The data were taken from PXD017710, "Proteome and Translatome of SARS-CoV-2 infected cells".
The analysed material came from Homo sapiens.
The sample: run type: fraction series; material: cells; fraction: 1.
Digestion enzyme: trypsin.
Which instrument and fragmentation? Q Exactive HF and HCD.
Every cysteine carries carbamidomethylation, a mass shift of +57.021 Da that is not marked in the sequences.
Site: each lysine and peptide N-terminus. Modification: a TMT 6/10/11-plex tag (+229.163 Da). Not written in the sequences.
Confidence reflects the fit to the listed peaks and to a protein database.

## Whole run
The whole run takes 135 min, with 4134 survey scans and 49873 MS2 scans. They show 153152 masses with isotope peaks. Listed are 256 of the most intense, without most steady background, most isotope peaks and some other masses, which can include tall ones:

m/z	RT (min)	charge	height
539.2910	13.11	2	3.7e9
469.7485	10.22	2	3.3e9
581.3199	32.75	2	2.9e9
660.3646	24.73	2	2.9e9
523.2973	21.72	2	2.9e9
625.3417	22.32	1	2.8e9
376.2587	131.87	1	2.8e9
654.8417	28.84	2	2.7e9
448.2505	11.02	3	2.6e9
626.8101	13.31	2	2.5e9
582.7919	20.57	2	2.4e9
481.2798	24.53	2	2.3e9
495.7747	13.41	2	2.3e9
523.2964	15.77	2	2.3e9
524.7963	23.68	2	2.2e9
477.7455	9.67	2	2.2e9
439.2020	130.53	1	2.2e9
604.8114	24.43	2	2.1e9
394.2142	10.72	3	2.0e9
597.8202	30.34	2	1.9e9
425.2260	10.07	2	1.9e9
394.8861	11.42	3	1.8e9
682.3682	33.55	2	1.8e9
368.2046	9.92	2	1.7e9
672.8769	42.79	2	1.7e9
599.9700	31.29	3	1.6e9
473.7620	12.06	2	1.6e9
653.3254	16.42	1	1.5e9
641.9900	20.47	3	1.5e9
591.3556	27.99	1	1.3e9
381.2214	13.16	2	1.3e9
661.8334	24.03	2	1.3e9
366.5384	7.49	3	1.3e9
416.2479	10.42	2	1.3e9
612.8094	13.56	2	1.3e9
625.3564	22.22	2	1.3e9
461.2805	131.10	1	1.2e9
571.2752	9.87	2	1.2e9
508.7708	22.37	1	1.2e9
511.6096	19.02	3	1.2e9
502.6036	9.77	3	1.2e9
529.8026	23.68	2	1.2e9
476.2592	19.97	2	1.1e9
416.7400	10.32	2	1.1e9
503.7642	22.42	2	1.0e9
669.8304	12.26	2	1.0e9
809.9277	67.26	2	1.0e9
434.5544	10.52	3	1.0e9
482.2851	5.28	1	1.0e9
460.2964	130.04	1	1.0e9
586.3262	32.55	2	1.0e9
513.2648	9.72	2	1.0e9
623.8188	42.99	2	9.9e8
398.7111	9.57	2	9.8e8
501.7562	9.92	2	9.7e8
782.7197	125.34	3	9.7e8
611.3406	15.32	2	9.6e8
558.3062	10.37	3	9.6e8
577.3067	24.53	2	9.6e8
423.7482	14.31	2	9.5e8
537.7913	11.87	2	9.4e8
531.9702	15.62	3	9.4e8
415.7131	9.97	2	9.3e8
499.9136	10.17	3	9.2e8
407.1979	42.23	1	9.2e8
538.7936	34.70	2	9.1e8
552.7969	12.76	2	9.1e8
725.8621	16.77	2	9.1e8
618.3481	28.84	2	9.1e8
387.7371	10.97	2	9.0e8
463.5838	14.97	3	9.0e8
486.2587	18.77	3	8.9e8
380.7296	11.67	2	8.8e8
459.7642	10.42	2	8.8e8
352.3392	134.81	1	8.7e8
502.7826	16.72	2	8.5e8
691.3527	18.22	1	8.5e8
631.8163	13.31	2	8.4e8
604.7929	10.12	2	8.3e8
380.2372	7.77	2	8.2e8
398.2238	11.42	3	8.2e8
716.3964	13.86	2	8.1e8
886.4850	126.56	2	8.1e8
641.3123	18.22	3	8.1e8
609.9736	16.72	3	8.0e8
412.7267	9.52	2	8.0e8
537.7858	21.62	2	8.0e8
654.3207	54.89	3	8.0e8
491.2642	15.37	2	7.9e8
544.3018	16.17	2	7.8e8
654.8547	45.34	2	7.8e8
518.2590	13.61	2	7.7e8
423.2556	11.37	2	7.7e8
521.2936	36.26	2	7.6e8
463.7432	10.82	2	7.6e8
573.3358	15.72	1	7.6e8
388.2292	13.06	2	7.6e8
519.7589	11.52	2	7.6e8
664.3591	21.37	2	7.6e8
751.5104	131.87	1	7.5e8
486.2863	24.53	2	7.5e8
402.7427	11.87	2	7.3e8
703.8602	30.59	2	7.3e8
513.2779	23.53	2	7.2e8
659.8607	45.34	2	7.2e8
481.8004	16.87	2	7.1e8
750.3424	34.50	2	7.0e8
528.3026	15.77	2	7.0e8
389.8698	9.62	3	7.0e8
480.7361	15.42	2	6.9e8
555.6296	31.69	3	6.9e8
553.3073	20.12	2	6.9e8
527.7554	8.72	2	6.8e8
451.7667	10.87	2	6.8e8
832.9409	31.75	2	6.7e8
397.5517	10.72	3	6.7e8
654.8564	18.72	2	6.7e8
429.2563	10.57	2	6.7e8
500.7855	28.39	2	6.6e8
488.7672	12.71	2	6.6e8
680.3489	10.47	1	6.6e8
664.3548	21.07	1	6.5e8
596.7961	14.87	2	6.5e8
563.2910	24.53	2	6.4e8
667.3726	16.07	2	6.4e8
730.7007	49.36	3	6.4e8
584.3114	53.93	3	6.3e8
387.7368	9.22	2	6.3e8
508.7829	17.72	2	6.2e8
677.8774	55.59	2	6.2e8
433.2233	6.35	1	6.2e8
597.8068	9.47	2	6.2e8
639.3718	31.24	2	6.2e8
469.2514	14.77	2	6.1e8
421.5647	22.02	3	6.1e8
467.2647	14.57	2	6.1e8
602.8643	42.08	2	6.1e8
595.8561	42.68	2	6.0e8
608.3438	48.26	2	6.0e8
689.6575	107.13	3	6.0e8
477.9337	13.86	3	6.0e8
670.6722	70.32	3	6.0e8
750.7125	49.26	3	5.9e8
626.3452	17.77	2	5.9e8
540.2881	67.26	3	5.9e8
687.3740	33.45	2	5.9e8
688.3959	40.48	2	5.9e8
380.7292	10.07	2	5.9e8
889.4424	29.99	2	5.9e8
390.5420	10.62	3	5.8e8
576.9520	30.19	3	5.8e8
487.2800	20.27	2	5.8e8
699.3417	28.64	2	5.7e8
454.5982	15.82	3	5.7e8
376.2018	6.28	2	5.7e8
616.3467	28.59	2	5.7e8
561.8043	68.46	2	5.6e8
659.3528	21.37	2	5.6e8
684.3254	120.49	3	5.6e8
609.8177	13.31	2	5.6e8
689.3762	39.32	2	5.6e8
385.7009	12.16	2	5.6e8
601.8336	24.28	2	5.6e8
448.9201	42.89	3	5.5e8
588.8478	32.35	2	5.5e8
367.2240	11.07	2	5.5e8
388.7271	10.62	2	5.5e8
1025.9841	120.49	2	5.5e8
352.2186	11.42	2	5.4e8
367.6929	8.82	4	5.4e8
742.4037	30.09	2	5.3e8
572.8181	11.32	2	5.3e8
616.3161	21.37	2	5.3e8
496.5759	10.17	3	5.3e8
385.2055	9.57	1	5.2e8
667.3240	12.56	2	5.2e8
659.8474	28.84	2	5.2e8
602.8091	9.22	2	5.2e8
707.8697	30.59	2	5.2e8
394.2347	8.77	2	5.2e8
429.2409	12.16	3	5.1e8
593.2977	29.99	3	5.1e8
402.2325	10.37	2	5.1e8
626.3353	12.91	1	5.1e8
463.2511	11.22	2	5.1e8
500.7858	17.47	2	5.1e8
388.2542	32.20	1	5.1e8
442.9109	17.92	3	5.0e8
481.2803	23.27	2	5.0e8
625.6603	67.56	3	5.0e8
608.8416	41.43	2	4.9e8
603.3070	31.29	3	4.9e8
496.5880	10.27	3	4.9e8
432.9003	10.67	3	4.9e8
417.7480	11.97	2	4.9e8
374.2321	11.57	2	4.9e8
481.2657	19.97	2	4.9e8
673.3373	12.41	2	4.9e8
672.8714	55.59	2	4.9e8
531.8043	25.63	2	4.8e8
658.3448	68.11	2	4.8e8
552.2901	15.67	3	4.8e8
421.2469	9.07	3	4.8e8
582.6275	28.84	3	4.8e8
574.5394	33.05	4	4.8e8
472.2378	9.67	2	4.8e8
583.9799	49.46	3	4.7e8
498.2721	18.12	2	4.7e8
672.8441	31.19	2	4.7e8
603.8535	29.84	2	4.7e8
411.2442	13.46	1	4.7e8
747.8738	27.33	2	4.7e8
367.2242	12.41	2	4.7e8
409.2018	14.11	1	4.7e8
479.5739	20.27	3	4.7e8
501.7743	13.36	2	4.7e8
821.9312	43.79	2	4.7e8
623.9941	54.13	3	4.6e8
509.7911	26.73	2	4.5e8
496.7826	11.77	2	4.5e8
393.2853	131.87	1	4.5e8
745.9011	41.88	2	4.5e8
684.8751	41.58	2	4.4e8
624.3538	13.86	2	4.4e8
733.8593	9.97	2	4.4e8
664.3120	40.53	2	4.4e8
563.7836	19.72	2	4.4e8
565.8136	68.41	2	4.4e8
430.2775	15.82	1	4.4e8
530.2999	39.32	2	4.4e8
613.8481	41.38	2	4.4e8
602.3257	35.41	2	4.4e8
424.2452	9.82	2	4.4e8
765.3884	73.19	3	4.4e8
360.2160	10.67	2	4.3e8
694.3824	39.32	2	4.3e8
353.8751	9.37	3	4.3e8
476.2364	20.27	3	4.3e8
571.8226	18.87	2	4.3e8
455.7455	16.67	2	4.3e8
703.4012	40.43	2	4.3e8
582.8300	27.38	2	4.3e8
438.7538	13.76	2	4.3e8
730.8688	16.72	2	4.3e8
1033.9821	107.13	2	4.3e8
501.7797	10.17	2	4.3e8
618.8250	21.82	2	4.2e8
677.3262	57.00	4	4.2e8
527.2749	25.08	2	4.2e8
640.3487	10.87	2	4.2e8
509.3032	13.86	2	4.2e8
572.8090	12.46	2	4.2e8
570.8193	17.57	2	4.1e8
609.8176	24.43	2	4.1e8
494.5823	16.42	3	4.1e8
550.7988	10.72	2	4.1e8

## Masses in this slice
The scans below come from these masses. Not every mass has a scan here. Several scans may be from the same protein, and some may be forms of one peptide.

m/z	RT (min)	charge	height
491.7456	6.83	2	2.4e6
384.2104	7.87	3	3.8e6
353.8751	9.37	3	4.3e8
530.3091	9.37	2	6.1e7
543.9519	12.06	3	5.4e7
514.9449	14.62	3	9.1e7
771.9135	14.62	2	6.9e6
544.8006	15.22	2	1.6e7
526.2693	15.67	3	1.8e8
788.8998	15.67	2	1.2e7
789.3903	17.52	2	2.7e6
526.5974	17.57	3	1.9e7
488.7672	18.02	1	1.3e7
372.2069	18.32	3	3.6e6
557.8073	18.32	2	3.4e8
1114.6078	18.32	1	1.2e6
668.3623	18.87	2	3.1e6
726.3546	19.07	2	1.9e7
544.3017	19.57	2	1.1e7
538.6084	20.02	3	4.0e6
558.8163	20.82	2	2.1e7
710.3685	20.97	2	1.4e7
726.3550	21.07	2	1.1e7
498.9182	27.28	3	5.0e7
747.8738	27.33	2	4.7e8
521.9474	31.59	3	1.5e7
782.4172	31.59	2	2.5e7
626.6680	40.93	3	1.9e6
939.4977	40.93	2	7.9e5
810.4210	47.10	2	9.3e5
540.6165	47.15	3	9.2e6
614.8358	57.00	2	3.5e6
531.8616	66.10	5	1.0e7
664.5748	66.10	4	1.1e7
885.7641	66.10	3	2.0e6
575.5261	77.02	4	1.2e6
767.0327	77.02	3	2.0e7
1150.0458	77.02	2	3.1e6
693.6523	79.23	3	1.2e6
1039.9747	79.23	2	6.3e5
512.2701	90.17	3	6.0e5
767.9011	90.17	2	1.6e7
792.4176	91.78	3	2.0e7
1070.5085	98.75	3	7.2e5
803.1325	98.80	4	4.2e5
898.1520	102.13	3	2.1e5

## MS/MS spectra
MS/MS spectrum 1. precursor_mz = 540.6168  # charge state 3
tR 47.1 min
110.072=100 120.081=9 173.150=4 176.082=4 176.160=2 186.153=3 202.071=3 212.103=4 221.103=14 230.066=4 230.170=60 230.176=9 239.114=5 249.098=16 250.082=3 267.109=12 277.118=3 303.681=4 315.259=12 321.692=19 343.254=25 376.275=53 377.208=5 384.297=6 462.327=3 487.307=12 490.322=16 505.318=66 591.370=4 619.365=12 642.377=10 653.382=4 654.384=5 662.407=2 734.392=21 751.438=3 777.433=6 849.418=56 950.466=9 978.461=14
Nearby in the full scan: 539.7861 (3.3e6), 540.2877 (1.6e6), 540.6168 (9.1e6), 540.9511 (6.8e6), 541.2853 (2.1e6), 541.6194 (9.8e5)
Best hit: LFEDDEHEK (prob. 99%)
Assignments: 110.07 is imm H, 120.08 is imm F, 230.17 is cleaved tag, 239.11 is int EH-CO, 249.10 is int EH-H2O, 267.11 is int EH, 277.12 is int FE, 315.26 is a1, 321.69 is y3++, 343.25 is b1, 376.28 is y1, 377.21 is y4-H2O++, 462.33 is a2, 487.31 is y2-H2O, 490.32 is b2, 505.32 is y2, 591.37 is a3, 619.37 is b3, 642.38 is y3, 734.39 is b4, 849.42 is b5, 950.47 is a6, 978.46 is b6

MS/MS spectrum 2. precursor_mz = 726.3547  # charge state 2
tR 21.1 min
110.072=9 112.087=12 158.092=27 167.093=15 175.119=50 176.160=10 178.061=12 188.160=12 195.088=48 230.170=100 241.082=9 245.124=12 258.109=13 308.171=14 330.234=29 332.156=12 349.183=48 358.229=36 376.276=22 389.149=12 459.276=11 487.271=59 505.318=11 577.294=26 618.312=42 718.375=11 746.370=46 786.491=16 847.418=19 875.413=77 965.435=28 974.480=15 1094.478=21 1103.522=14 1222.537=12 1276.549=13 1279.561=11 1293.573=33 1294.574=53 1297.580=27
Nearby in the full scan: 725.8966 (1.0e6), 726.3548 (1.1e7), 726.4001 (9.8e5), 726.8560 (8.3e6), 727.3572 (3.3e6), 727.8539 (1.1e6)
Best hit: QEMQEVQ(deam)SSR (prob. 99%)
Assignments: 112.09 is imm R-NH3, 158.09 is y1-NH3, 175.12 is y1, 230.17 is cleaved tag, 245.12 is y2-NH3, 258.11 is int QE, 330.23 is a1, 332.16 is y3-NH3, 349.18 is y3, 358.23 is b1, 389.15 is int EMQ, 459.28 is a2, 487.27 is b2, 577.29 is y5, 618.31 is b3, 718.38 is a4, 746.37 is b4, 847.42 is a5, 875.41 is b5, 965.44 is y8, 974.48 is b6, 1094.48 is y9, 1103.52 is b7

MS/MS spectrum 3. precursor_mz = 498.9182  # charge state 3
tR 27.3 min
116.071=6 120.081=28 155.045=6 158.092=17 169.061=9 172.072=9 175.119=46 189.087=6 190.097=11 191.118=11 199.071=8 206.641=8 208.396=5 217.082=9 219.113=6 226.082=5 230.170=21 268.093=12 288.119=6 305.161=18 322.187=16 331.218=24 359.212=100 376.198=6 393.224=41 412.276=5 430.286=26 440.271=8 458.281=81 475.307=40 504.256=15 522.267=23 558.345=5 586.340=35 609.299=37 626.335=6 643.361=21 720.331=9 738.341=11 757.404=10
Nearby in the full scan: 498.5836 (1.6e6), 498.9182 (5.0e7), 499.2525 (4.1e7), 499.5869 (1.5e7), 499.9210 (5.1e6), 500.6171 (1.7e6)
Best hit: EVQGNESEAFR (prob. 99%)
Assignments: 120.08 is imm F, 158.09 is y1-NH3, 172.07 is int GN, 175.12 is y1, 189.09 is int ES-CO, 191.12 is int AF-CO, 199.07 is int ES-H2O, 217.08 is int ES, 219.11 is int AF, 230.17 is cleaved tag, 288.12 is int SEA, 305.16 is y2-NH3, 322.19 is y2, 331.22 is a1, 359.21 is b1, 376.20 is y3-NH3, 393.22 is y3, 430.29 is a2, 440.27 is b2-H2O, 458.28 is b2, 504.26 is y4-H2O, 522.27 is y4, 558.35 is a3, 586.34 is b3, 609.30 is y5, 626.34 is b4-NH3, 643.36 is b4, 720.33 is y6-H2O, 738.34 is y6, 757.40 is b5

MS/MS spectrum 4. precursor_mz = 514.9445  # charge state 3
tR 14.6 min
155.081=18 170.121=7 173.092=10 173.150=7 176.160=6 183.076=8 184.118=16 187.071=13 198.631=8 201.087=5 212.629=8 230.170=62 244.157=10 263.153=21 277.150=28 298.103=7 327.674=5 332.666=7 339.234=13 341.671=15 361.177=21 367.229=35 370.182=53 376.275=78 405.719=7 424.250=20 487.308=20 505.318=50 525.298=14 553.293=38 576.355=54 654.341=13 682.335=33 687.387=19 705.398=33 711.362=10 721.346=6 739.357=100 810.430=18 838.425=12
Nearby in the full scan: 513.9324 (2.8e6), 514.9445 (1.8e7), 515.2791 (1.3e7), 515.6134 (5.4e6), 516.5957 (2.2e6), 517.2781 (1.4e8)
Best hit: HGEEGVEAEK (prob. 99%)
Assignments: 173.09 is int EA-CO, 183.08 is int EA-H2O, 184.12 is b1++, 187.07 is int GE, 201.09 is int EA, 212.63 is b2++, 230.17 is cleaved tag, 244.16 is y2-H2O++, 277.15 is b3++, 332.67 is b4-H2O++, 339.23 is a1, 341.67 is b4++, 361.18 is b5-H2O++, 367.23 is b1, 370.18 is b5++, 376.28 is y1, 424.25 is b2, 487.31 is y2-H2O, 505.32 is y2, 525.30 is a3, 553.29 is b3, 576.36 is y3, 654.34 is a4, 682.34 is b4, 687.39 is y4-H2O, 705.40 is y4, 711.36 is a5, 721.35 is b5-H2O, 739.36 is b5, 810.43 is a6, 838.43 is b6

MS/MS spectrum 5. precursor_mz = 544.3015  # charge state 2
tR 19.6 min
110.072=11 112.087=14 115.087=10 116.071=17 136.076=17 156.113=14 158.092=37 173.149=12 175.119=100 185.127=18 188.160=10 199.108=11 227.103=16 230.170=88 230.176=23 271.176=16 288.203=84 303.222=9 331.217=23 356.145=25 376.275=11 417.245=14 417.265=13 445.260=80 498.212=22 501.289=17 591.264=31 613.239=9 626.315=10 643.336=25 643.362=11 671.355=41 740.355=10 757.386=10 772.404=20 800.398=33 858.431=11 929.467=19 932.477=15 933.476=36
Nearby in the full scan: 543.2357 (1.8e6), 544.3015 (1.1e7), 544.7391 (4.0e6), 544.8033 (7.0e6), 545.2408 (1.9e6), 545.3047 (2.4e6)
Best hit: TNPEELR (prob. 99%)
Assignments: 112.09 is imm R-NH3, 158.09 is y1-NH3, 175.12 is y1, 199.11 is int PE-CO, 227.10 is int PE, 230.17 is cleaved tag, 271.18 is y2-NH3, 288.20 is y2, 303.22 is a1, 331.22 is b1, 356.15 is int PEE, 417.25 is y3, 417.27 is a2, 445.26 is b2, 626.32 is y5-NH3, 643.34 is y5, 643.36 is a4, 671.36 is b4, 740.36 is y6-NH3, 757.39 is y6, 772.40 is a5, 800.40 is b5

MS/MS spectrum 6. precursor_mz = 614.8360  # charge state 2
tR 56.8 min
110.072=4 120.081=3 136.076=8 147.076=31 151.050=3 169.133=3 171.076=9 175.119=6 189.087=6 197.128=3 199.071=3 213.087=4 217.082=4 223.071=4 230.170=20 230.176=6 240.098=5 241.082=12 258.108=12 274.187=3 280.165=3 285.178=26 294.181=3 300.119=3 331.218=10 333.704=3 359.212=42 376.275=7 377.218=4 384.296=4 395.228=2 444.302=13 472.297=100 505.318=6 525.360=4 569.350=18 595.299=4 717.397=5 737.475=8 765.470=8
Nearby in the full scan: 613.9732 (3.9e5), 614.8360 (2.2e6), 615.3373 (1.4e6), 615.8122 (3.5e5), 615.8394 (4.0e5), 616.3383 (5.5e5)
Best hit: ELPPVTSEQ (prob. 98%)
Assignments: 147.08 is y1, 169.13 is int PV-CO, 171.08 is int TS-H2O, 189.09 is int TS, 197.13 is int PV, 199.07 is int SE-H2O, 217.08 is int SE, 230.17 is cleaved tag, 258.11 is y2-H2O, 294.18 is int PPV, 331.22 is a1, 359.21 is b1, 395.23 is int PPVT, 444.30 is a2, 472.30 is b2, 569.35 is b3, 737.48 is a5, 765.47 is b5

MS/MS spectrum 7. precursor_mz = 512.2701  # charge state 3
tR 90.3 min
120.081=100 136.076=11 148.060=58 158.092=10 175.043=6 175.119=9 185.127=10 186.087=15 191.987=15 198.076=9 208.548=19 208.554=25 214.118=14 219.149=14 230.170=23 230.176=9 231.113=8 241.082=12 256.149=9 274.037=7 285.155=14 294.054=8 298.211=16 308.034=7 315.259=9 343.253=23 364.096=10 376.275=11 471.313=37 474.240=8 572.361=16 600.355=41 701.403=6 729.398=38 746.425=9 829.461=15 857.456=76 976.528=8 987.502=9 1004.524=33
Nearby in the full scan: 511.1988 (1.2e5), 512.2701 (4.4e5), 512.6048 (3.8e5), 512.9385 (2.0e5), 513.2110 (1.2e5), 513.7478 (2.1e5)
Best hit: LQEEQFVNAVE (prob. 99%)
Assignments: 120.08 is imm F, 148.06 is y1, 158.09 is int NA-CO, 186.09 is int NA, 214.12 is int VN, 230.17 is cleaved tag, 285.16 is int VNA, 315.26 is a1, 343.25 is b1, 471.31 is b2, 572.36 is a3, 600.36 is b3, 701.40 is a4, 729.40 is b4, 829.46 is a5, 857.46 is b5, 976.53 is a6, 987.50 is b6-NH3, 1004.52 is b6

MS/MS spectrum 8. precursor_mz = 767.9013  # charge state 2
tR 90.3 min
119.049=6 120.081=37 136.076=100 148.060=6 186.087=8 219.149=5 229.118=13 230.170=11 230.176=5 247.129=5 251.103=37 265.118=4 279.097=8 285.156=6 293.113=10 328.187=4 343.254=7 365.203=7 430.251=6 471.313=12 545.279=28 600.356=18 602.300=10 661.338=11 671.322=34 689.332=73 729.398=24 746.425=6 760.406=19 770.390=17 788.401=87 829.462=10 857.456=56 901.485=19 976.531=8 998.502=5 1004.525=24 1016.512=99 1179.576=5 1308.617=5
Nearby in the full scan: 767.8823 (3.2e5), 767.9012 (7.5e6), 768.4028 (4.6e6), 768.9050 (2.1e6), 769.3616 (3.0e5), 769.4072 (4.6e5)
Same neutral mass as scan 7, at another charge and at about the same time. Shared peaks include that scan's b1, b2, b3, b4, b5, b6 and y1.
Best hit: LQEEQFVNAVE (prob. 99%)
Assignments: 120.08 is imm F, 148.06 is y1, 229.12 is y2-H2O, 230.17 is cleaved tag, 247.13 is y2, 285.16 is int VNA, 343.25 is b1, 471.31 is b2, 600.36 is b3, 729.40 is b4, 788.40 is y7-H2O, 829.46 is a5, 857.46 is b5, 976.53 is a6, 1004.53 is b6

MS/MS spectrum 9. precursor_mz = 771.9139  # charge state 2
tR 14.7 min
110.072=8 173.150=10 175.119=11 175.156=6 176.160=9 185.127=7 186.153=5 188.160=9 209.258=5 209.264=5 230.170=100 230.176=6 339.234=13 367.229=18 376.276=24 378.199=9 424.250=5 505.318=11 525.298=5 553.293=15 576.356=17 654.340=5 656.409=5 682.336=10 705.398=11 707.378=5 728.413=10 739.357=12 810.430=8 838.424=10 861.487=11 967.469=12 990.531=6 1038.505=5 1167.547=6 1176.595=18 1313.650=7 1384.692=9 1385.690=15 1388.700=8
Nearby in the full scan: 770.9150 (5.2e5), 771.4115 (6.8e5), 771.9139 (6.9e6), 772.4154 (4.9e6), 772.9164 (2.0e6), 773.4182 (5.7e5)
Same neutral mass as scan 4, at another charge and at about the same time. Recurring here: that scan's b3, b4, b5, b6, y1, y2, y3 and y4.
Best hit: HGEEGVEAEK (prob. 99%)
Assignments: 110.07 is imm H, 230.17 is cleaved tag, 339.23 is a1, 367.23 is b1, 376.28 is y1, 424.25 is b2, 505.32 is y2, 525.30 is a3, 553.29 is b3, 576.36 is y3, 654.34 is a4, 682.34 is b4, 705.40 is y4, 739.36 is b5, 810.43 is a6, 838.42 is b6, 861.49 is y6, 967.47 is b7, 990.53 is y7, 1038.51 is b8, 1167.55 is b9, 1176.60 is y9

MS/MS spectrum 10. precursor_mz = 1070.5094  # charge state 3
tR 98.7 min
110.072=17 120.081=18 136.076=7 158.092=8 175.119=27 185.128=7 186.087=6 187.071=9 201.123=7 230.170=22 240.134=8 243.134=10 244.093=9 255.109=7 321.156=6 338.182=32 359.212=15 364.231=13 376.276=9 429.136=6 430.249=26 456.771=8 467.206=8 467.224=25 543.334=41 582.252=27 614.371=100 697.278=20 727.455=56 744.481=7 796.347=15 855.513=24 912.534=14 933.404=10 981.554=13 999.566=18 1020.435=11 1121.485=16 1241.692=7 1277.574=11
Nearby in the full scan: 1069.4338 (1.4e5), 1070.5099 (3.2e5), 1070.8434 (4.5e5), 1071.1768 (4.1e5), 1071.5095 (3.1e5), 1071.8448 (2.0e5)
Best hit: EALALQGSLEFDDAGGEGVTSHVDDEYR (prob. 99%)
Assignments: 110.07 is imm H, 120.08 is imm F, 136.08 is imm Y, 158.09 is y1-NH3, 175.12 is y1, 185.13 is int AL, 186.09 is int QG, 187.07 is int DA, 201.12 is int SL, 230.17 is cleaved tag, 243.13 is int LE, 244.09 is int DAG, 321.16 is y2-NH3, 338.18 is y2, 359.21 is b1, 430.25 is b2, 467.21 is y7++, 467.22 is y3, 543.33 is b3, 582.25 is y4, 614.37 is b4, 697.28 is y5, 727.46 is b5, 796.35 is y6, 855.51 is b6, 912.53 is b7, 933.40 is y7, 981.55 is b8-H2O, 999.57 is b8, 1020.44 is y8, 1121.49 is y9, 1241.69 is b10, 1277.57 is y11

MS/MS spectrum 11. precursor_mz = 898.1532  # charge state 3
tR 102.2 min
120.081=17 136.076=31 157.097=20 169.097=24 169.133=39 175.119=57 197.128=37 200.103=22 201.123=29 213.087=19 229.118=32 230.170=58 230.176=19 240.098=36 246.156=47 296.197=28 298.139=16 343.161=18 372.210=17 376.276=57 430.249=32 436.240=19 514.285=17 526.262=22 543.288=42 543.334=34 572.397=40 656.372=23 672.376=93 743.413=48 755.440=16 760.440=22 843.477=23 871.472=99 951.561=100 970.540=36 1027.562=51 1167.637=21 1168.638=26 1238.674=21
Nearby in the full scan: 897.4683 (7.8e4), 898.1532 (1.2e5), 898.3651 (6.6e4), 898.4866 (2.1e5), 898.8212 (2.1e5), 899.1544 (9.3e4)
Best hit: AELEAQVGVEQAASEPVVLPAEAR (prob. 99%)
Assignments: 157.10 is int VG, 169.10 is int PA, 169.13 is int PV-CO, 175.12 is y1, 197.13 is int PV, 200.10 is int AQ, 201.12 is int VE-CO, 229.12 is int VE, 230.17 is cleaved tag, 246.16 is y2, 296.20 is int PVV, 298.14 is int PAE, 430.25 is b2, 526.26 is y5-NH3, 543.29 is y5, 543.33 is b3, 656.37 is y6, 672.38 is b4, 743.41 is b5, 755.44 is y7, 843.48 is a6, 871.47 is b6, 951.56 is y9, 970.54 is b7, 1027.56 is b8, 1167.64 is y11, 1168.64 is y11 isotope, 1238.67 is y12

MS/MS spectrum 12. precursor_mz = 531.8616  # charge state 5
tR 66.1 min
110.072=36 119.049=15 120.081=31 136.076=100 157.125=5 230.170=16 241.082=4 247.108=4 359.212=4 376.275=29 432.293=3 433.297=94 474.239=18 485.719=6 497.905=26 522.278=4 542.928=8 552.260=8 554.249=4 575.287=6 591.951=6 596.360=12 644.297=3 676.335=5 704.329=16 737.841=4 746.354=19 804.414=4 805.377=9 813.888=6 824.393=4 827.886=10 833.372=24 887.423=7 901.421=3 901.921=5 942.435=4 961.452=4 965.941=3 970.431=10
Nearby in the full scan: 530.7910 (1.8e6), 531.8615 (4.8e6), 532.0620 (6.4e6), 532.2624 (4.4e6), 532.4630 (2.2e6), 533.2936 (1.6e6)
Best hit: EDTEEHHLRDYFEEYGK (prob. 99%)
Assignments: 110.07 is imm H, 120.08 is imm F, 136.08 is imm Y, 230.17 is cleaved tag, 359.21 is b1, 376.28 is y1, 433.30 is y2, 474.24 is b2, 485.72 is b6++, 497.91 is b10+++, 522.28 is int HLRD, 552.26 is b11+++, 554.25 is b7++, 575.29 is b3, 596.36 is y3, 644.30 is b13+++, 676.34 is a4, 704.33 is b4, 737.84 is b10-NH3++, 746.35 is b10++, 805.38 is a5, 827.89 is b11++, 833.37 is b5, 901.42 is b12++, 901.92 is b12++ isotope, 942.44 is a6, 965.94 is b13++, 970.43 is b6

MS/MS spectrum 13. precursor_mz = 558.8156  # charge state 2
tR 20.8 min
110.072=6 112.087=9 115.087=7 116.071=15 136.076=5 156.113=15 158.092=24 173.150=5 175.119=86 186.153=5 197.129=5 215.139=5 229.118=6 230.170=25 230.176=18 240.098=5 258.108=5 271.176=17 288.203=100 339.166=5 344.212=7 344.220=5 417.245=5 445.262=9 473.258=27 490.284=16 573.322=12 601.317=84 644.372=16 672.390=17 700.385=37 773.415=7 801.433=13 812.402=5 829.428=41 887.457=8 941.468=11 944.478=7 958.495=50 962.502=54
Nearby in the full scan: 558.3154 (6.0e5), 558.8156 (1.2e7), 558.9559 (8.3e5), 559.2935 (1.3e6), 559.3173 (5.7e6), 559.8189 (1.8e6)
Best hit: NEQVEIR (prob. 99%)
Assignments: 112.09 is imm R-NH3, 158.09 is y1-NH3, 175.12 is y1, 229.12 is int VE, 230.17 is cleaved tag, 240.10 is int EQ-H2O, 258.11 is int EQ, 271.18 is y2-NH3, 288.20 is y2, 344.21 is b1, 417.25 is y3, 445.26 is a2, 473.26 is b2, 573.32 is a3, 601.32 is b3, 644.37 is y5, 672.39 is a4, 700.39 is b4, 773.42 is y6, 801.43 is a5, 812.40 is b5-NH3, 829.43 is b5

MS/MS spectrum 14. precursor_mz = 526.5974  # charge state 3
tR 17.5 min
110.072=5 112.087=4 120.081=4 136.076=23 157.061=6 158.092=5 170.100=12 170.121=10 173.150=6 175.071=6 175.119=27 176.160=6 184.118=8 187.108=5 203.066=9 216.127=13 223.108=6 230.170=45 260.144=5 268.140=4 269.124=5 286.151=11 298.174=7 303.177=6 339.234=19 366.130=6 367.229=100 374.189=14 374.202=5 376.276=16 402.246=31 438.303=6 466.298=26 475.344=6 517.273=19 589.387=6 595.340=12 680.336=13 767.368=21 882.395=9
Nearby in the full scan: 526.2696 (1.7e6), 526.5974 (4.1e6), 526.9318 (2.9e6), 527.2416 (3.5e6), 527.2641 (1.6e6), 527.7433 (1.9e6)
Best hit: HVETN(deam)SYDVQR (prob. 99%)
Assignments: 110.07 is imm H, 112.09 is imm R-NH3, 136.08 is imm Y, 158.09 is y1-NH3, 175.07 is int N(deam)S-CO, 175.12 is y1, 184.12 is b1++, 203.07 is int N(deam)S, 230.17 is cleaved tag, 286.15 is y2-NH3, 298.17 is b3++, 303.18 is y2, 339.23 is a1, 366.13 is int N(deam)SY, 367.23 is b1, 402.25 is y3, 438.30 is a2, 466.30 is b2, 517.27 is y4, 595.34 is b3, 680.34 is y5, 767.37 is y6, 882.40 is y7

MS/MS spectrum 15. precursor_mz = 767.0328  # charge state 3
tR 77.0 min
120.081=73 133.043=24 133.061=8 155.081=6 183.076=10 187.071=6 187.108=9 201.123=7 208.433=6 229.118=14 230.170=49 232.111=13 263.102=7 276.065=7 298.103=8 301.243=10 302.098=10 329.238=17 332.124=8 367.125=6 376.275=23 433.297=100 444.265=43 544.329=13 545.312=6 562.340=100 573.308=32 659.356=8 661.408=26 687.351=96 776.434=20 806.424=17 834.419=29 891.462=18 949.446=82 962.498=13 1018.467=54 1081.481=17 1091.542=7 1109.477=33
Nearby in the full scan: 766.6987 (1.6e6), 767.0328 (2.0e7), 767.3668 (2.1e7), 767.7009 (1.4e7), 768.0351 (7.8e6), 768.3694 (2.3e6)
Best hit: VDENFDCVEADDVEGK (prob. 99%)
Assignments: 120.08 is imm F, 133.04 is imm C(cam), 187.07 is int AD, 201.12 is int VE-CO, 229.12 is int VE, 230.17 is cleaved tag, 263.10 is int FD, 276.07 is int DC, 301.24 is a1, 302.10 is int ADD, 329.24 is b1, 376.28 is y1, 433.30 is y2, 444.27 is b2, 544.33 is y3-H2O, 545.31 is a3, 562.34 is y3, 573.31 is b3, 659.36 is a4, 661.41 is y4, 687.35 is b4, 776.43 is y5, 806.42 is a5, 834.42 is b5, 891.46 is y6, 949.45 is b6, 962.50 is y7, 1081.48 is a7, 1091.54 is y8, 1109.48 is b7

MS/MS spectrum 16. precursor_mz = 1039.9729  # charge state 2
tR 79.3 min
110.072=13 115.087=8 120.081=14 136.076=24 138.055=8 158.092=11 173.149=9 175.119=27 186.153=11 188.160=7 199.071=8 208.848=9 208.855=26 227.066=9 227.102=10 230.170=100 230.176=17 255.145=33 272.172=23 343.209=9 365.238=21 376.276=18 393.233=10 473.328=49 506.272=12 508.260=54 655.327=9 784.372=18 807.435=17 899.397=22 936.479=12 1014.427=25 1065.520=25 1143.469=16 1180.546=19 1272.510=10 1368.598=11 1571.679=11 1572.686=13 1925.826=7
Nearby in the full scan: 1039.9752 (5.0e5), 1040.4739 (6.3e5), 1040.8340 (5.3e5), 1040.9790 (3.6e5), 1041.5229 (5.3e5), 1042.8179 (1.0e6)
Best hit: YDFEDDEESTIYAPR (prob. 99%)
Assignments: 120.08 is imm F, 136.08 is imm Y, 158.09 is y1-NH3, 175.12 is y1, 230.17 is cleaved tag, 255.15 is y2-NH3, 272.17 is y2, 343.21 is y3, 365.24 is a1, 393.23 is b1, 506.27 is y4, 508.26 is b2, 655.33 is b3, 784.37 is b4, 807.44 is y7, 899.40 is b5, 936.48 is y8, 1014.43 is b6, 1065.52 is y9, 1143.47 is b7, 1180.55 is y10, 1272.51 is b8, 1571.68 is y13, 1572.69 is y13 isotope

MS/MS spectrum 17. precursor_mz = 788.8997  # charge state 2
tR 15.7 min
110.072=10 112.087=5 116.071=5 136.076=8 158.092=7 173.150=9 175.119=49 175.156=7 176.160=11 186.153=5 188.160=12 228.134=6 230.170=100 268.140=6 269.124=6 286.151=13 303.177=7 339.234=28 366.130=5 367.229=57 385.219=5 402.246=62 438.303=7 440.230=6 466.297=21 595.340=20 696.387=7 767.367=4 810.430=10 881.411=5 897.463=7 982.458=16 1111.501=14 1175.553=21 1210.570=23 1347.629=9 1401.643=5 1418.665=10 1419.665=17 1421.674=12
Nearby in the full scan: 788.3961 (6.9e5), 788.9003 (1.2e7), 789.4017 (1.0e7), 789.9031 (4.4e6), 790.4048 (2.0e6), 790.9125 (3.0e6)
Compared with scan 14, the neutral mass is about 0.99 Da lighter. Shared peaks include that scan's b1, b2, b3, y1, y2, y3 and y6. Moved by the same mass: scan 14's y7 to 881.41.
Best hit: HVETNSYDVQR (prob. 99%)
Assignments: 110.07 is imm H, 112.09 is imm R-NH3, 136.08 is imm Y, 158.09 is y1-NH3, 175.12 is y1, 228.13 is int VQ, 230.17 is cleaved tag, 286.15 is y2-NH3, 303.18 is y2, 339.23 is a1, 366.13 is int SYD, 367.23 is b1, 385.22 is y3-NH3, 402.25 is y3, 438.30 is a2, 440.23 is b6-H2O++, 466.30 is b2, 595.34 is b3, 696.39 is b4, 767.37 is y6, 810.43 is b5, 881.41 is y7, 897.46 is b6, 982.46 is y8, 1111.50 is y9, 1175.55 is b8, 1210.57 is y10

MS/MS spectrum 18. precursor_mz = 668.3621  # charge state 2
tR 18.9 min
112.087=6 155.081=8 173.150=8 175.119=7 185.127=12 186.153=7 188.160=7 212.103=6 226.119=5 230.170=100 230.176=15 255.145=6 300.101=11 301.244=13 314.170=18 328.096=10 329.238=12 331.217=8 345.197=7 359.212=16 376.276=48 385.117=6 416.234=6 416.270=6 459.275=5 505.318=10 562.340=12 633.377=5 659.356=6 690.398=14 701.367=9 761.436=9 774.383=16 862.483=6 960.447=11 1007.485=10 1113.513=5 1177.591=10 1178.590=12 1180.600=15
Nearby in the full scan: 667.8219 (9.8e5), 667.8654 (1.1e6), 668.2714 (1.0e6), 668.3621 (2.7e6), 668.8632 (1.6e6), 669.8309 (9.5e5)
Best hit: VSGGEDADK (prob. 99%)
Assignments: 230.17 is cleaved tag, 301.24 is a1, 329.24 is b1, 376.28 is y1, 416.27 is b2, 562.34 is y3, 659.36 is b5, 774.38 is b6, 960.45 is b8, 1007.49 is y8

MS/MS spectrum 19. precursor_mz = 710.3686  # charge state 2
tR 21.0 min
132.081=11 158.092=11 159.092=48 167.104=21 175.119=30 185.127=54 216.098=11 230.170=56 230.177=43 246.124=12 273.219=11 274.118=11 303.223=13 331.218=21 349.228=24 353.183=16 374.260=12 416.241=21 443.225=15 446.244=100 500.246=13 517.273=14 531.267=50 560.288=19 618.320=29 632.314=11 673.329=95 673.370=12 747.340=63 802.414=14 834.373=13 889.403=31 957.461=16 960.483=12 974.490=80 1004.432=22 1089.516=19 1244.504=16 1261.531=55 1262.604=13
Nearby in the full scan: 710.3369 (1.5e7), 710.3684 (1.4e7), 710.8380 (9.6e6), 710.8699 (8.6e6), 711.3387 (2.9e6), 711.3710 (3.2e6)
Best hit: TN(deam)NLETGPSTR (prob. 99%)
Assignments: 158.09 is y1-NH3, 175.12 is y1, 230.17 is cleaved tag, 303.22 is a1, 331.22 is b1, 443.23 is y4-NH3, 446.24 is b2, 500.25 is y5-NH3, 517.27 is y5, 560.29 is b3, 618.32 is y6, 673.37 is b4, 802.41 is b5, 957.46 is y9-NH3, 960.48 is b7, 974.49 is y9, 1089.52 is y10

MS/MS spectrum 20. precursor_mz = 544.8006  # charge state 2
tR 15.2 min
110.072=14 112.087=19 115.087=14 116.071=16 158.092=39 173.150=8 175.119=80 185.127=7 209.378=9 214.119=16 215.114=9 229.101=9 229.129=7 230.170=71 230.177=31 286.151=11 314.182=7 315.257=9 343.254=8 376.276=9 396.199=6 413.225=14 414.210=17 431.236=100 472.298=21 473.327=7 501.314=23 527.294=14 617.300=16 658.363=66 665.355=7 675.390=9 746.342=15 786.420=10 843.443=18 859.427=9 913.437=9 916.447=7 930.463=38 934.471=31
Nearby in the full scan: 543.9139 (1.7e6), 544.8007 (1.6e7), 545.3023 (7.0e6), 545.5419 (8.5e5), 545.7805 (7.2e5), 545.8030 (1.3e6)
Best hit: IEADQGAR (prob. 99%)
Assignments: 112.09 is imm R-NH3, 158.09 is y1-NH3, 175.12 is y1, 229.13 is y2-NH3, 230.17 is cleaved tag, 286.15 is y3-NH3, 315.26 is a1, 343.25 is b1, 413.23 is y4-H2O, 414.21 is y4-NH3, 431.24 is y4, 472.30 is b2, 617.30 is y6, 658.36 is b4, 746.34 is y7, 786.42 is b5, 843.44 is b6

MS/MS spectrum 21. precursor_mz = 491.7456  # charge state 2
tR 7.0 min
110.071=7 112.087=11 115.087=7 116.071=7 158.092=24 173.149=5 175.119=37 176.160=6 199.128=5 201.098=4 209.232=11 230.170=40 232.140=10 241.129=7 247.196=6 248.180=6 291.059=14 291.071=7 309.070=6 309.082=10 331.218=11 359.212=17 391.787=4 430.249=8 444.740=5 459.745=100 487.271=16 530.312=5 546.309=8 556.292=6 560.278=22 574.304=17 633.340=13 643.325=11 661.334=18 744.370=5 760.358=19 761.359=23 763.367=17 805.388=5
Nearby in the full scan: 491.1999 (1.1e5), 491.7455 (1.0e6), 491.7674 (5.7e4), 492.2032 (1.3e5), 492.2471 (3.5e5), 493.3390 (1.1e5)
Best hit: EAGSSM(ox)R (prob. 99%)
Assignments: 112.09 is imm R-NH3, 158.09 is y1-NH3, 175.12 is y1, 230.17 is cleaved tag, 331.22 is a1, 359.21 is b1, 430.25 is b2, 459.75 is precursor-CH4SO++, 487.27 is b3, 546.31 is a4, 556.29 is b4-H2O, 560.28 is y6-CH4SO, 574.30 is b4, 633.34 is a5, 643.33 is b5-H2O, 661.33 is b5, 744.37 is b6-CH4SO

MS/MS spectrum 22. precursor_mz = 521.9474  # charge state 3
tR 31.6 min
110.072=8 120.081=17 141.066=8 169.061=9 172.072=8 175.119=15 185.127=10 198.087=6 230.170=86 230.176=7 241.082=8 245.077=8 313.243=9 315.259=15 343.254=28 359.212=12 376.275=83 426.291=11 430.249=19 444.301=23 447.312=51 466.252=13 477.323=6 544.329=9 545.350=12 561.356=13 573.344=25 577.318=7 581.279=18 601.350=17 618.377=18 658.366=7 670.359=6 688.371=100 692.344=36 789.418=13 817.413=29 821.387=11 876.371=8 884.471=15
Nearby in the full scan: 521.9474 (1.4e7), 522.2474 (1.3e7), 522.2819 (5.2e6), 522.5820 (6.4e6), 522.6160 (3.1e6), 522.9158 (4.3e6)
Best hit: LTEDEEGNAK (prob. 99%)
Assignments: 172.07 is int GN, 230.17 is cleaved tag, 245.08 is int ED, 315.26 is a1, 343.25 is b1, 376.28 is y1, 426.29 is b2-H2O, 444.30 is b2, 447.31 is y2, 544.33 is y3-NH3, 545.35 is a3, 561.36 is y3, 573.34 is b3, 601.35 is y4-NH3, 618.38 is y4, 670.36 is b4-H2O, 688.37 is b4, 789.42 is a5, 817.41 is b5

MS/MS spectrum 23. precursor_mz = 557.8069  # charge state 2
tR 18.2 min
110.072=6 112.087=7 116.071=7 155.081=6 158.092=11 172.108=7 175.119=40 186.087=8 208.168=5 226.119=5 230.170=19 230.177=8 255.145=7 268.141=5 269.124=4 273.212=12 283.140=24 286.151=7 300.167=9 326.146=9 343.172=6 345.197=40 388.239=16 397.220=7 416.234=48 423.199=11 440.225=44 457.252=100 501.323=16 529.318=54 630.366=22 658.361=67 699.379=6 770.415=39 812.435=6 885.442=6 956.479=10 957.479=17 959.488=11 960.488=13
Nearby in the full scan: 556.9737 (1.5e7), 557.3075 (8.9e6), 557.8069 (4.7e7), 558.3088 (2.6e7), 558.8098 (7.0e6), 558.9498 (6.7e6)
Best hit: DALEPGQR (prob. 99%)
Assignments: 112.09 is imm R-NH3, 155.08 is int PG, 158.09 is y1-NH3, 175.12 is y1, 186.09 is int GQ, 230.17 is cleaved tag, 283.14 is int PGQ, 286.15 is y2-NH3, 343.17 is y3-NH3, 345.20 is b1, 388.24 is a2, 416.23 is b2, 440.23 is y4-NH3, 457.25 is y4, 501.32 is a3, 529.32 is b3, 630.37 is a4, 658.36 is b4, 699.38 is y6, 770.42 is y7, 812.44 is b6

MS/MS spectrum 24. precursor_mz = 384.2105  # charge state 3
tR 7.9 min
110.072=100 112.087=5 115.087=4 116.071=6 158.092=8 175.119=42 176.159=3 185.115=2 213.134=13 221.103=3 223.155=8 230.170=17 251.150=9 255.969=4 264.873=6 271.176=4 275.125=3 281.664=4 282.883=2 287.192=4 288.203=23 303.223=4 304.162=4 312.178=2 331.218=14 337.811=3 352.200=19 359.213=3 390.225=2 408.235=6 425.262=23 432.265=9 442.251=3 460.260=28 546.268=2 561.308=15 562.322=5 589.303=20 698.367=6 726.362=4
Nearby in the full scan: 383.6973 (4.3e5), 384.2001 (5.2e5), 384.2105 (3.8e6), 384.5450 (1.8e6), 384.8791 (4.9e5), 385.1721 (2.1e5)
Best hit: TEEHHLR (prob. 99%)
Assignments: 110.07 is imm H, 112.09 is imm R-NH3, 158.09 is y1-NH3, 175.12 is y1, 213.13 is y3++, 223.16 is int HL-CO, 230.17 is cleaved tag, 251.15 is int HL, 271.18 is y2-NH3, 275.13 is int HH, 281.66 is y4++, 288.20 is y2, 303.22 is a1, 331.22 is b1, 408.24 is y3-NH3, 425.26 is y3, 432.27 is a2, 442.25 is b2-H2O, 460.26 is b2, 561.31 is a3, 562.32 is y4, 589.30 is b3, 698.37 is a4, 726.36 is b4

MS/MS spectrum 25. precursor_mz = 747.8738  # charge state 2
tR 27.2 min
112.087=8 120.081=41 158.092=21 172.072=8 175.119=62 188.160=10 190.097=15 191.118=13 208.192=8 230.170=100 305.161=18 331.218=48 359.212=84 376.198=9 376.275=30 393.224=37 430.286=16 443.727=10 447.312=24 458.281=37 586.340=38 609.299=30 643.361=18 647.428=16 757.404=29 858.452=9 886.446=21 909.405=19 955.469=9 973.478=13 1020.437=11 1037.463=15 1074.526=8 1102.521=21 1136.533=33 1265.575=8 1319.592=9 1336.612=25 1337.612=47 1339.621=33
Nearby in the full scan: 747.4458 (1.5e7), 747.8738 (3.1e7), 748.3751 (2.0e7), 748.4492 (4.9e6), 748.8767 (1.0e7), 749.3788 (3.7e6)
Same neutral mass as scan 3, at another charge and at about the same time. The peaks in common include scan 3's b1, b2, b3, b4, b5, y1, y3 and y5.
Best hit: EVQGNESEAFR (prob. 99%)
Assignments: 112.09 is imm R-NH3, 120.08 is imm F, 158.09 is y1-NH3, 172.07 is int GN, 175.12 is y1, 230.17 is cleaved tag, 305.16 is y2-NH3, 331.22 is a1, 359.21 is b1, 376.20 is y3-NH3, 393.22 is y3, 430.29 is a2, 458.28 is b2, 586.34 is b3, 609.30 is y5, 643.36 is b4, 757.40 is b5, 858.45 is a6, 886.45 is b6, 909.41 is y8, 955.47 is b7-H2O, 973.48 is b7, 1020.44 is y9-NH3, 1037.46 is y9, 1074.53 is a8, 1102.52 is b8, 1136.53 is y10

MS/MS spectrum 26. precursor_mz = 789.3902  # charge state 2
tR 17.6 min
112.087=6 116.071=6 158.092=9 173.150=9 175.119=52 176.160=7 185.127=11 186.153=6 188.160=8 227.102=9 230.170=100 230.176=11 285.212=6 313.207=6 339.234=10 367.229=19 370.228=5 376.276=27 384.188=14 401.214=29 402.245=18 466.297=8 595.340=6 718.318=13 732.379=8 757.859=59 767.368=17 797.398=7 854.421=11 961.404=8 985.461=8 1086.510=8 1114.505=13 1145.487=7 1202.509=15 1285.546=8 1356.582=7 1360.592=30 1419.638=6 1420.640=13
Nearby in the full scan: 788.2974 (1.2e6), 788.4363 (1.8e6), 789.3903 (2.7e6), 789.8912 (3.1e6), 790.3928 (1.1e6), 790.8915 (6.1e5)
The same neutral mass as scan 14, at another charge and at about the same time. Shared peaks include scan 14's b1, b2, b3, y1, y3 and y6.
Best hit: HVETN(deam)SYDVQR (prob. 98%)
Assignments: 112.09 is imm R-NH3, 158.09 is y1-NH3, 175.12 is y1, 230.17 is cleaved tag, 339.23 is a1, 367.23 is b1, 384.19 is y6++, 402.25 is y3, 466.30 is b2, 595.34 is b3, 767.37 is y6

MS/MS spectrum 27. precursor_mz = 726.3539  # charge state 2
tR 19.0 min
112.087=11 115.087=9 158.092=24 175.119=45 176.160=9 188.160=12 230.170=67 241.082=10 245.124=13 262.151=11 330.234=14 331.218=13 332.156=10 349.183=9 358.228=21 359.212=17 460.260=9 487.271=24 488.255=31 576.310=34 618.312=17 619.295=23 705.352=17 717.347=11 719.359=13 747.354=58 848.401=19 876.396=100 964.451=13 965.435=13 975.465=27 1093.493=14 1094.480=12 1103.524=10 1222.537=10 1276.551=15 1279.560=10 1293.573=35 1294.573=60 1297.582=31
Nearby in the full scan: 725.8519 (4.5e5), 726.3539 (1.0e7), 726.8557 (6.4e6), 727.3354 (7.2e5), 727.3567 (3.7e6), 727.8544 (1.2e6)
Same precursor as scan 2, but 2 min earlier. A modification may sit on another residue here, which would move the fragments between the two sites. Recurring here: that scan's b1, b2, b3, b7, y1, y3, y8 and y9.
Best hit: QEMQ(deam)EVQSSR (prob. 65%) or Q(deam)EMQEVQSSR (prob. 35%)
Same sequence; the site is what is uncertain.
Assignments for the first candidate: 112.09 is imm R-NH3, 158.09 is y1-NH3, 175.12 is y1, 230.17 is cleaved tag, 245.12 is y2-NH3, 262.15 is y2, 330.23 is a1, 332.16 is y3-NH3, 349.18 is y3, 358.23 is b1, 487.27 is b2, 576.31 is y5, 618.31 is b3, 705.35 is y6, 717.35 is precursor-H2O++, 719.36 is a4, 747.35 is b4, 848.40 is a5, 876.40 is b5, 965.44 is y8, 975.47 is b6, 1094.48 is y9, 1103.52 is b7

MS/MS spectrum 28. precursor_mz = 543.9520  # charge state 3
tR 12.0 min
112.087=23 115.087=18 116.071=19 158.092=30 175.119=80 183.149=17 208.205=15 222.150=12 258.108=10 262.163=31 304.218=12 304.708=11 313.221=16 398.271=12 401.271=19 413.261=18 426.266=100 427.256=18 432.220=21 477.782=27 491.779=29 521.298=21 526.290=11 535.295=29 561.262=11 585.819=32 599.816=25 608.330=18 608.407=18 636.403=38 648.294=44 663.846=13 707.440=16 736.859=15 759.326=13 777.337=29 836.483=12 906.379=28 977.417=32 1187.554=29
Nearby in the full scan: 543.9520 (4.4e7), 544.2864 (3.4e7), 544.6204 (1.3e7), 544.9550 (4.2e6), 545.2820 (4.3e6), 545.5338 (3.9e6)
Best hit: GRPLAEESEQER (prob. 99%)
Assignments: 112.09 is imm R-NH3, 158.09 is y1-NH3, 175.12 is y1, 222.15 is b2++, 258.11 is int EQ, 262.16 is b3-NH3++, 426.27 is b2-NH3, 427.26 is b6++, 432.22 is y3, 491.78 is b7++, 526.29 is b8-H2O++, 535.30 is b8++, 561.26 is y4, 599.82 is b9++, 636.40 is b4-NH3, 648.29 is y5, 663.85 is b10++, 707.44 is b5-NH3, 759.33 is y6-H2O, 777.34 is y6, 836.48 is b6-NH3, 906.38 is y7, 977.42 is y8, 1187.55 is y10

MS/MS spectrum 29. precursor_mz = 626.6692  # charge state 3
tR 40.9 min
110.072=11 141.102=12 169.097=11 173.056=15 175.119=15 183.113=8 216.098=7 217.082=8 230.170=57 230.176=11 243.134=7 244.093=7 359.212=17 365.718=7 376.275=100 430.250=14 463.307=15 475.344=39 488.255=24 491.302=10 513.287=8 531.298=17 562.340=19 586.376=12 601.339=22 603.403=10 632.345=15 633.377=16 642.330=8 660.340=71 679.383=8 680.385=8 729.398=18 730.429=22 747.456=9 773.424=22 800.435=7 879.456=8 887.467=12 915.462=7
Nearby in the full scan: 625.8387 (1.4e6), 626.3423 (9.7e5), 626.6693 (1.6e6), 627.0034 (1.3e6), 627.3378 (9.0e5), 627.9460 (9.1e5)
Best hit: EATELNEDGSQVK (prob. 99%)
Assignments: 173.06 is int DG, 216.10 is int SQ, 230.17 is cleaved tag, 243.13 is int EL, 244.09 is int NE, 359.21 is b1, 365.72 is y5-NH3++, 376.28 is y1, 430.25 is b2, 475.34 is y2, 513.29 is b3-H2O, 531.30 is b3, 586.38 is y3-NH3, 603.40 is y3, 632.35 is a4, 642.33 is b4-H2O, 660.34 is b4, 730.43 is y5-NH3, 747.46 is y5, 773.42 is b5, 887.47 is b6

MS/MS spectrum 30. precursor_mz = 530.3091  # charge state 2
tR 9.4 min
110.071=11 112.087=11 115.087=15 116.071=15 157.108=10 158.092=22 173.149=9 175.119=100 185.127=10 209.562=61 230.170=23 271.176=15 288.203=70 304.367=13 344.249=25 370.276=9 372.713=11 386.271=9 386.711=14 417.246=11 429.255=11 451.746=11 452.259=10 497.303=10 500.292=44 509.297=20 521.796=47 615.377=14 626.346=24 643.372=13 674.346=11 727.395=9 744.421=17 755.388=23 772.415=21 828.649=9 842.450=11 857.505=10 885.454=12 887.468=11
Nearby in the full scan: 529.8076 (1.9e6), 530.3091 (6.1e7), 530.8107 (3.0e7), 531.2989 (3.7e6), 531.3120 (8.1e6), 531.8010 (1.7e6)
Best hit: REGAEIR (prob. 90%)
Assignments: 112.09 is imm R-NH3, 157.11 is y1-H2O, 158.09 is y1-NH3, 175.12 is y1, 230.17 is cleaved tag, 271.18 is y2-NH3, 288.20 is y2, 386.27 is b1, 386.71 is b5++, 417.25 is y3, 497.30 is b2-H2O, 521.80 is precursor-NH3++, 615.38 is a4, 626.35 is b4-NH3, 643.37 is b4, 674.35 is y6, 744.42 is a5, 755.39 is b5-NH3, 772.42 is b5

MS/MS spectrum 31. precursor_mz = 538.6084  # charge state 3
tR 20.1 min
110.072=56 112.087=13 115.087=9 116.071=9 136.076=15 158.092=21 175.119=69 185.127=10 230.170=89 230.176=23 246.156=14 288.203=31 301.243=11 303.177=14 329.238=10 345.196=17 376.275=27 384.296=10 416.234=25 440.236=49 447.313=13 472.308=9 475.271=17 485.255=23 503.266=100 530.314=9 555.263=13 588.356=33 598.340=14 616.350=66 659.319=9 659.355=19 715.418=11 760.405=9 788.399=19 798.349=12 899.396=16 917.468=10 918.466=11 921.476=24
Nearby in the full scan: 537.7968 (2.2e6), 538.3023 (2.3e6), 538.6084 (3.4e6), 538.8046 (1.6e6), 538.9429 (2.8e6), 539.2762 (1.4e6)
Best hit: DASLVTNEDHQR (prob. 99%)
Assignments: 110.07 is imm H, 112.09 is imm R-NH3, 158.09 is y1-NH3, 175.12 is y1, 230.17 is cleaved tag, 303.18 is y2, 345.20 is b1, 416.23 is b2, 440.24 is y3, 475.27 is a3, 485.26 is b3-H2O, 503.27 is b3, 555.26 is y4, 588.36 is a4, 598.34 is b4-H2O, 616.35 is b4, 715.42 is b5, 798.35 is y6, 899.40 is y7

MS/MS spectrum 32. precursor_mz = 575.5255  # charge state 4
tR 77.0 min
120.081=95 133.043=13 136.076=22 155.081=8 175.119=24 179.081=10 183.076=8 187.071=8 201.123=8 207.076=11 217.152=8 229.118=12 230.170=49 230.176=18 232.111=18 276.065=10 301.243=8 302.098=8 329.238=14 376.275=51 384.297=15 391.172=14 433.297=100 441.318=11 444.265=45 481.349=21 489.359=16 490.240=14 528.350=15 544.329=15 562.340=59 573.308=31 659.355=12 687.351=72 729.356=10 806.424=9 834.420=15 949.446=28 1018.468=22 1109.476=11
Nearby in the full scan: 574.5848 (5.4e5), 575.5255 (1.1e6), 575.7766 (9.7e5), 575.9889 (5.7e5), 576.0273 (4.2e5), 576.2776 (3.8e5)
The same neutral mass as scan 15, at another charge and at about the same time. The peaks in common include scan 15's b3, b4, b5, b6, b7, y1, y2 and y3.
Best hit: VDENFDCVEADDVEGK (prob. 99%)
Assignments: 120.08 is imm F, 133.04 is imm C(cam), 187.07 is int AD, 201.12 is int VE-CO, 217.15 is y2++, 229.12 is int VE, 230.17 is cleaved tag, 276.07 is int DC, 301.24 is a1, 302.10 is int ADD, 329.24 is b1, 376.28 is y1, 433.30 is y2, 444.27 is b2, 544.33 is y3-H2O, 562.34 is y3, 573.31 is b3, 659.36 is a4, 687.35 is b4, 806.42 is a5, 834.42 is b5, 949.45 is b6, 1109.48 is b7

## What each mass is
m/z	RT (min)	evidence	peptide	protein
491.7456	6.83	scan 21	EAGSSM(ox)R	RRP15
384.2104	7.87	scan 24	TEEHHLR	HNRNPA2B1 (or a close relative)
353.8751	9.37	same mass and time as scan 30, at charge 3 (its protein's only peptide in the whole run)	REGAEIR	PLB1 (or a close relative) (rests on one peptide)
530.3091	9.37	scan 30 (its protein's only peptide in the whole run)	REGAEIR	PLB1 (or a close relative) (rests on one peptide)
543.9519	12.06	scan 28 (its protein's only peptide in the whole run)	GRPLAEESEQER	SLC35F6 (rests on one peptide)
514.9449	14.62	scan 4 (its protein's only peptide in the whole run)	HGEEGVEAEK	ARMT1 (rests on one peptide)
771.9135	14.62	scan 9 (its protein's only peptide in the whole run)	HGEEGVEAEK	ARMT1 (rests on one peptide)
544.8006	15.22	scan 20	IEADQGAR	C3 of Bos taurus, a contaminant
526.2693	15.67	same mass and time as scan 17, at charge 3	HVETNSYDVQR	VIL1
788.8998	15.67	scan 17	HVETNSYDVQR	VIL1
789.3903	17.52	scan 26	HVETN(deam)SYDVQR	VIL1
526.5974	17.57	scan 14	HVETN(deam)SYDVQR	VIL1
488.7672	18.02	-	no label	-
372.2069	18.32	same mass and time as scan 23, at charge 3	DALEPGQR	APRT
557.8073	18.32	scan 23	DALEPGQR	APRT
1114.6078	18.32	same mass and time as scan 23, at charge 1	DALEPGQR	APRT
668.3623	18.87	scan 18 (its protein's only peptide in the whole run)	VSGGEDADK	ZNF609 (rests on one peptide)
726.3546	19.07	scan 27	QEMQ(deam)EVQSSR (site uncertain)	HNRNPA2B1
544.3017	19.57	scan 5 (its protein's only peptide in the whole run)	TNPEELR	TTI1 (rests on one peptide)
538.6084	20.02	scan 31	DASLVTNEDHQR	CENPF
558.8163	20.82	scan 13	NEQVEIR	C3 of Bos taurus, a contaminant
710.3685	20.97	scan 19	TN(deam)NLETGPSTR	VIL1
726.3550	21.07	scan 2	QEMQEVQ(deam)SSR	HNRNPA2B1
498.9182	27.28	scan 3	EVQGNESEAFR	VIL1
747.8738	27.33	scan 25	EVQGNESEAFR	VIL1
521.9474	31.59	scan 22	LTEDEEGNAK	PDHX
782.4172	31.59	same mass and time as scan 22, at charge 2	LTEDEEGNAK	PDHX
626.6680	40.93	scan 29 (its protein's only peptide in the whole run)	EATELNEDGSQVK	RCCD1 (rests on one peptide)
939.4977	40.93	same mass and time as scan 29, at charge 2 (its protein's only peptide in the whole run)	EATELNEDGSQVK	RCCD1 (rests on one peptide)
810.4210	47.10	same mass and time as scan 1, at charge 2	LFEDDEHEK	PALM2AKAP2
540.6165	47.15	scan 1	LFEDDEHEK	PALM2AKAP2
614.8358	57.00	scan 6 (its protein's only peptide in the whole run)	ELPPVTSEQ	SLC2A5 (rests on one peptide)
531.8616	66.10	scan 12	EDTEEHHLRDYFEEYGK	HNRNPA2B1
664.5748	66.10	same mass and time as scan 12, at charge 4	EDTEEHHLRDYFEEYGK	HNRNPA2B1
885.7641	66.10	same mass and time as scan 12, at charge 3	EDTEEHHLRDYFEEYGK	HNRNPA2B1
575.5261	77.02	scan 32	VDENFDCVEADDVEGK	HAT1
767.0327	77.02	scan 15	VDENFDCVEADDVEGK	HAT1
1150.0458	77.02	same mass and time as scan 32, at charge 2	VDENFDCVEADDVEGK	HAT1
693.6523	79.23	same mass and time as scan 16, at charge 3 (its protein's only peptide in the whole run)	YDFEDDEESTIYAPR	FBXO38 (rests on one peptide)
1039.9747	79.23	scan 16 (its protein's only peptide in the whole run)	YDFEDDEESTIYAPR	FBXO38 (rests on one peptide)
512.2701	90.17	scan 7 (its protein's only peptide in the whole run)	LQEEQFVNAVE	PM20D2 (rests on one peptide)
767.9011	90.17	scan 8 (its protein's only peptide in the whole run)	LQEEQFVNAVE	PM20D2 (rests on one peptide)
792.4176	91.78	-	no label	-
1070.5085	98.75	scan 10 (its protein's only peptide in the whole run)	EALALQGSLEFDDAGGEGVTSHVDDEYR	IMP4 (rests on one peptide)
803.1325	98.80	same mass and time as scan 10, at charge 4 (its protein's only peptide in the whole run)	EALALQGSLEFDDAGGEGVTSHVDDEYR	IMP4 (rests on one peptide)
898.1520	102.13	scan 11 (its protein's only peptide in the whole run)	AELEAQVGVEQAASEPVVLPAEAR	PCNX3 (rests on one peptide)

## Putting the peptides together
- Scans 2, 12, 24 and 27: 3 peptides of Heterogeneous nuclear ribonucleoproteins A2/B1 (HNRNPA2B1, P22626). These scans cover residues 121-137 and 191-200 of its 353 residues. 1 of the peptides could also come from a close relative.
- Scans 3, 14, 17, 19, 25 and 26: 3 peptides of Villin-1 (VIL1, P09327). These scans cover residues 98-108, 128-138 and 506-516 of its 827 residues.
- Scans 13 and 20: 2 peptides of Complement C3 (C3, Q2UVX4, Bos taurus), a common contaminant. These scans cover residues 583-590 and 841-847 of its 1661 residues.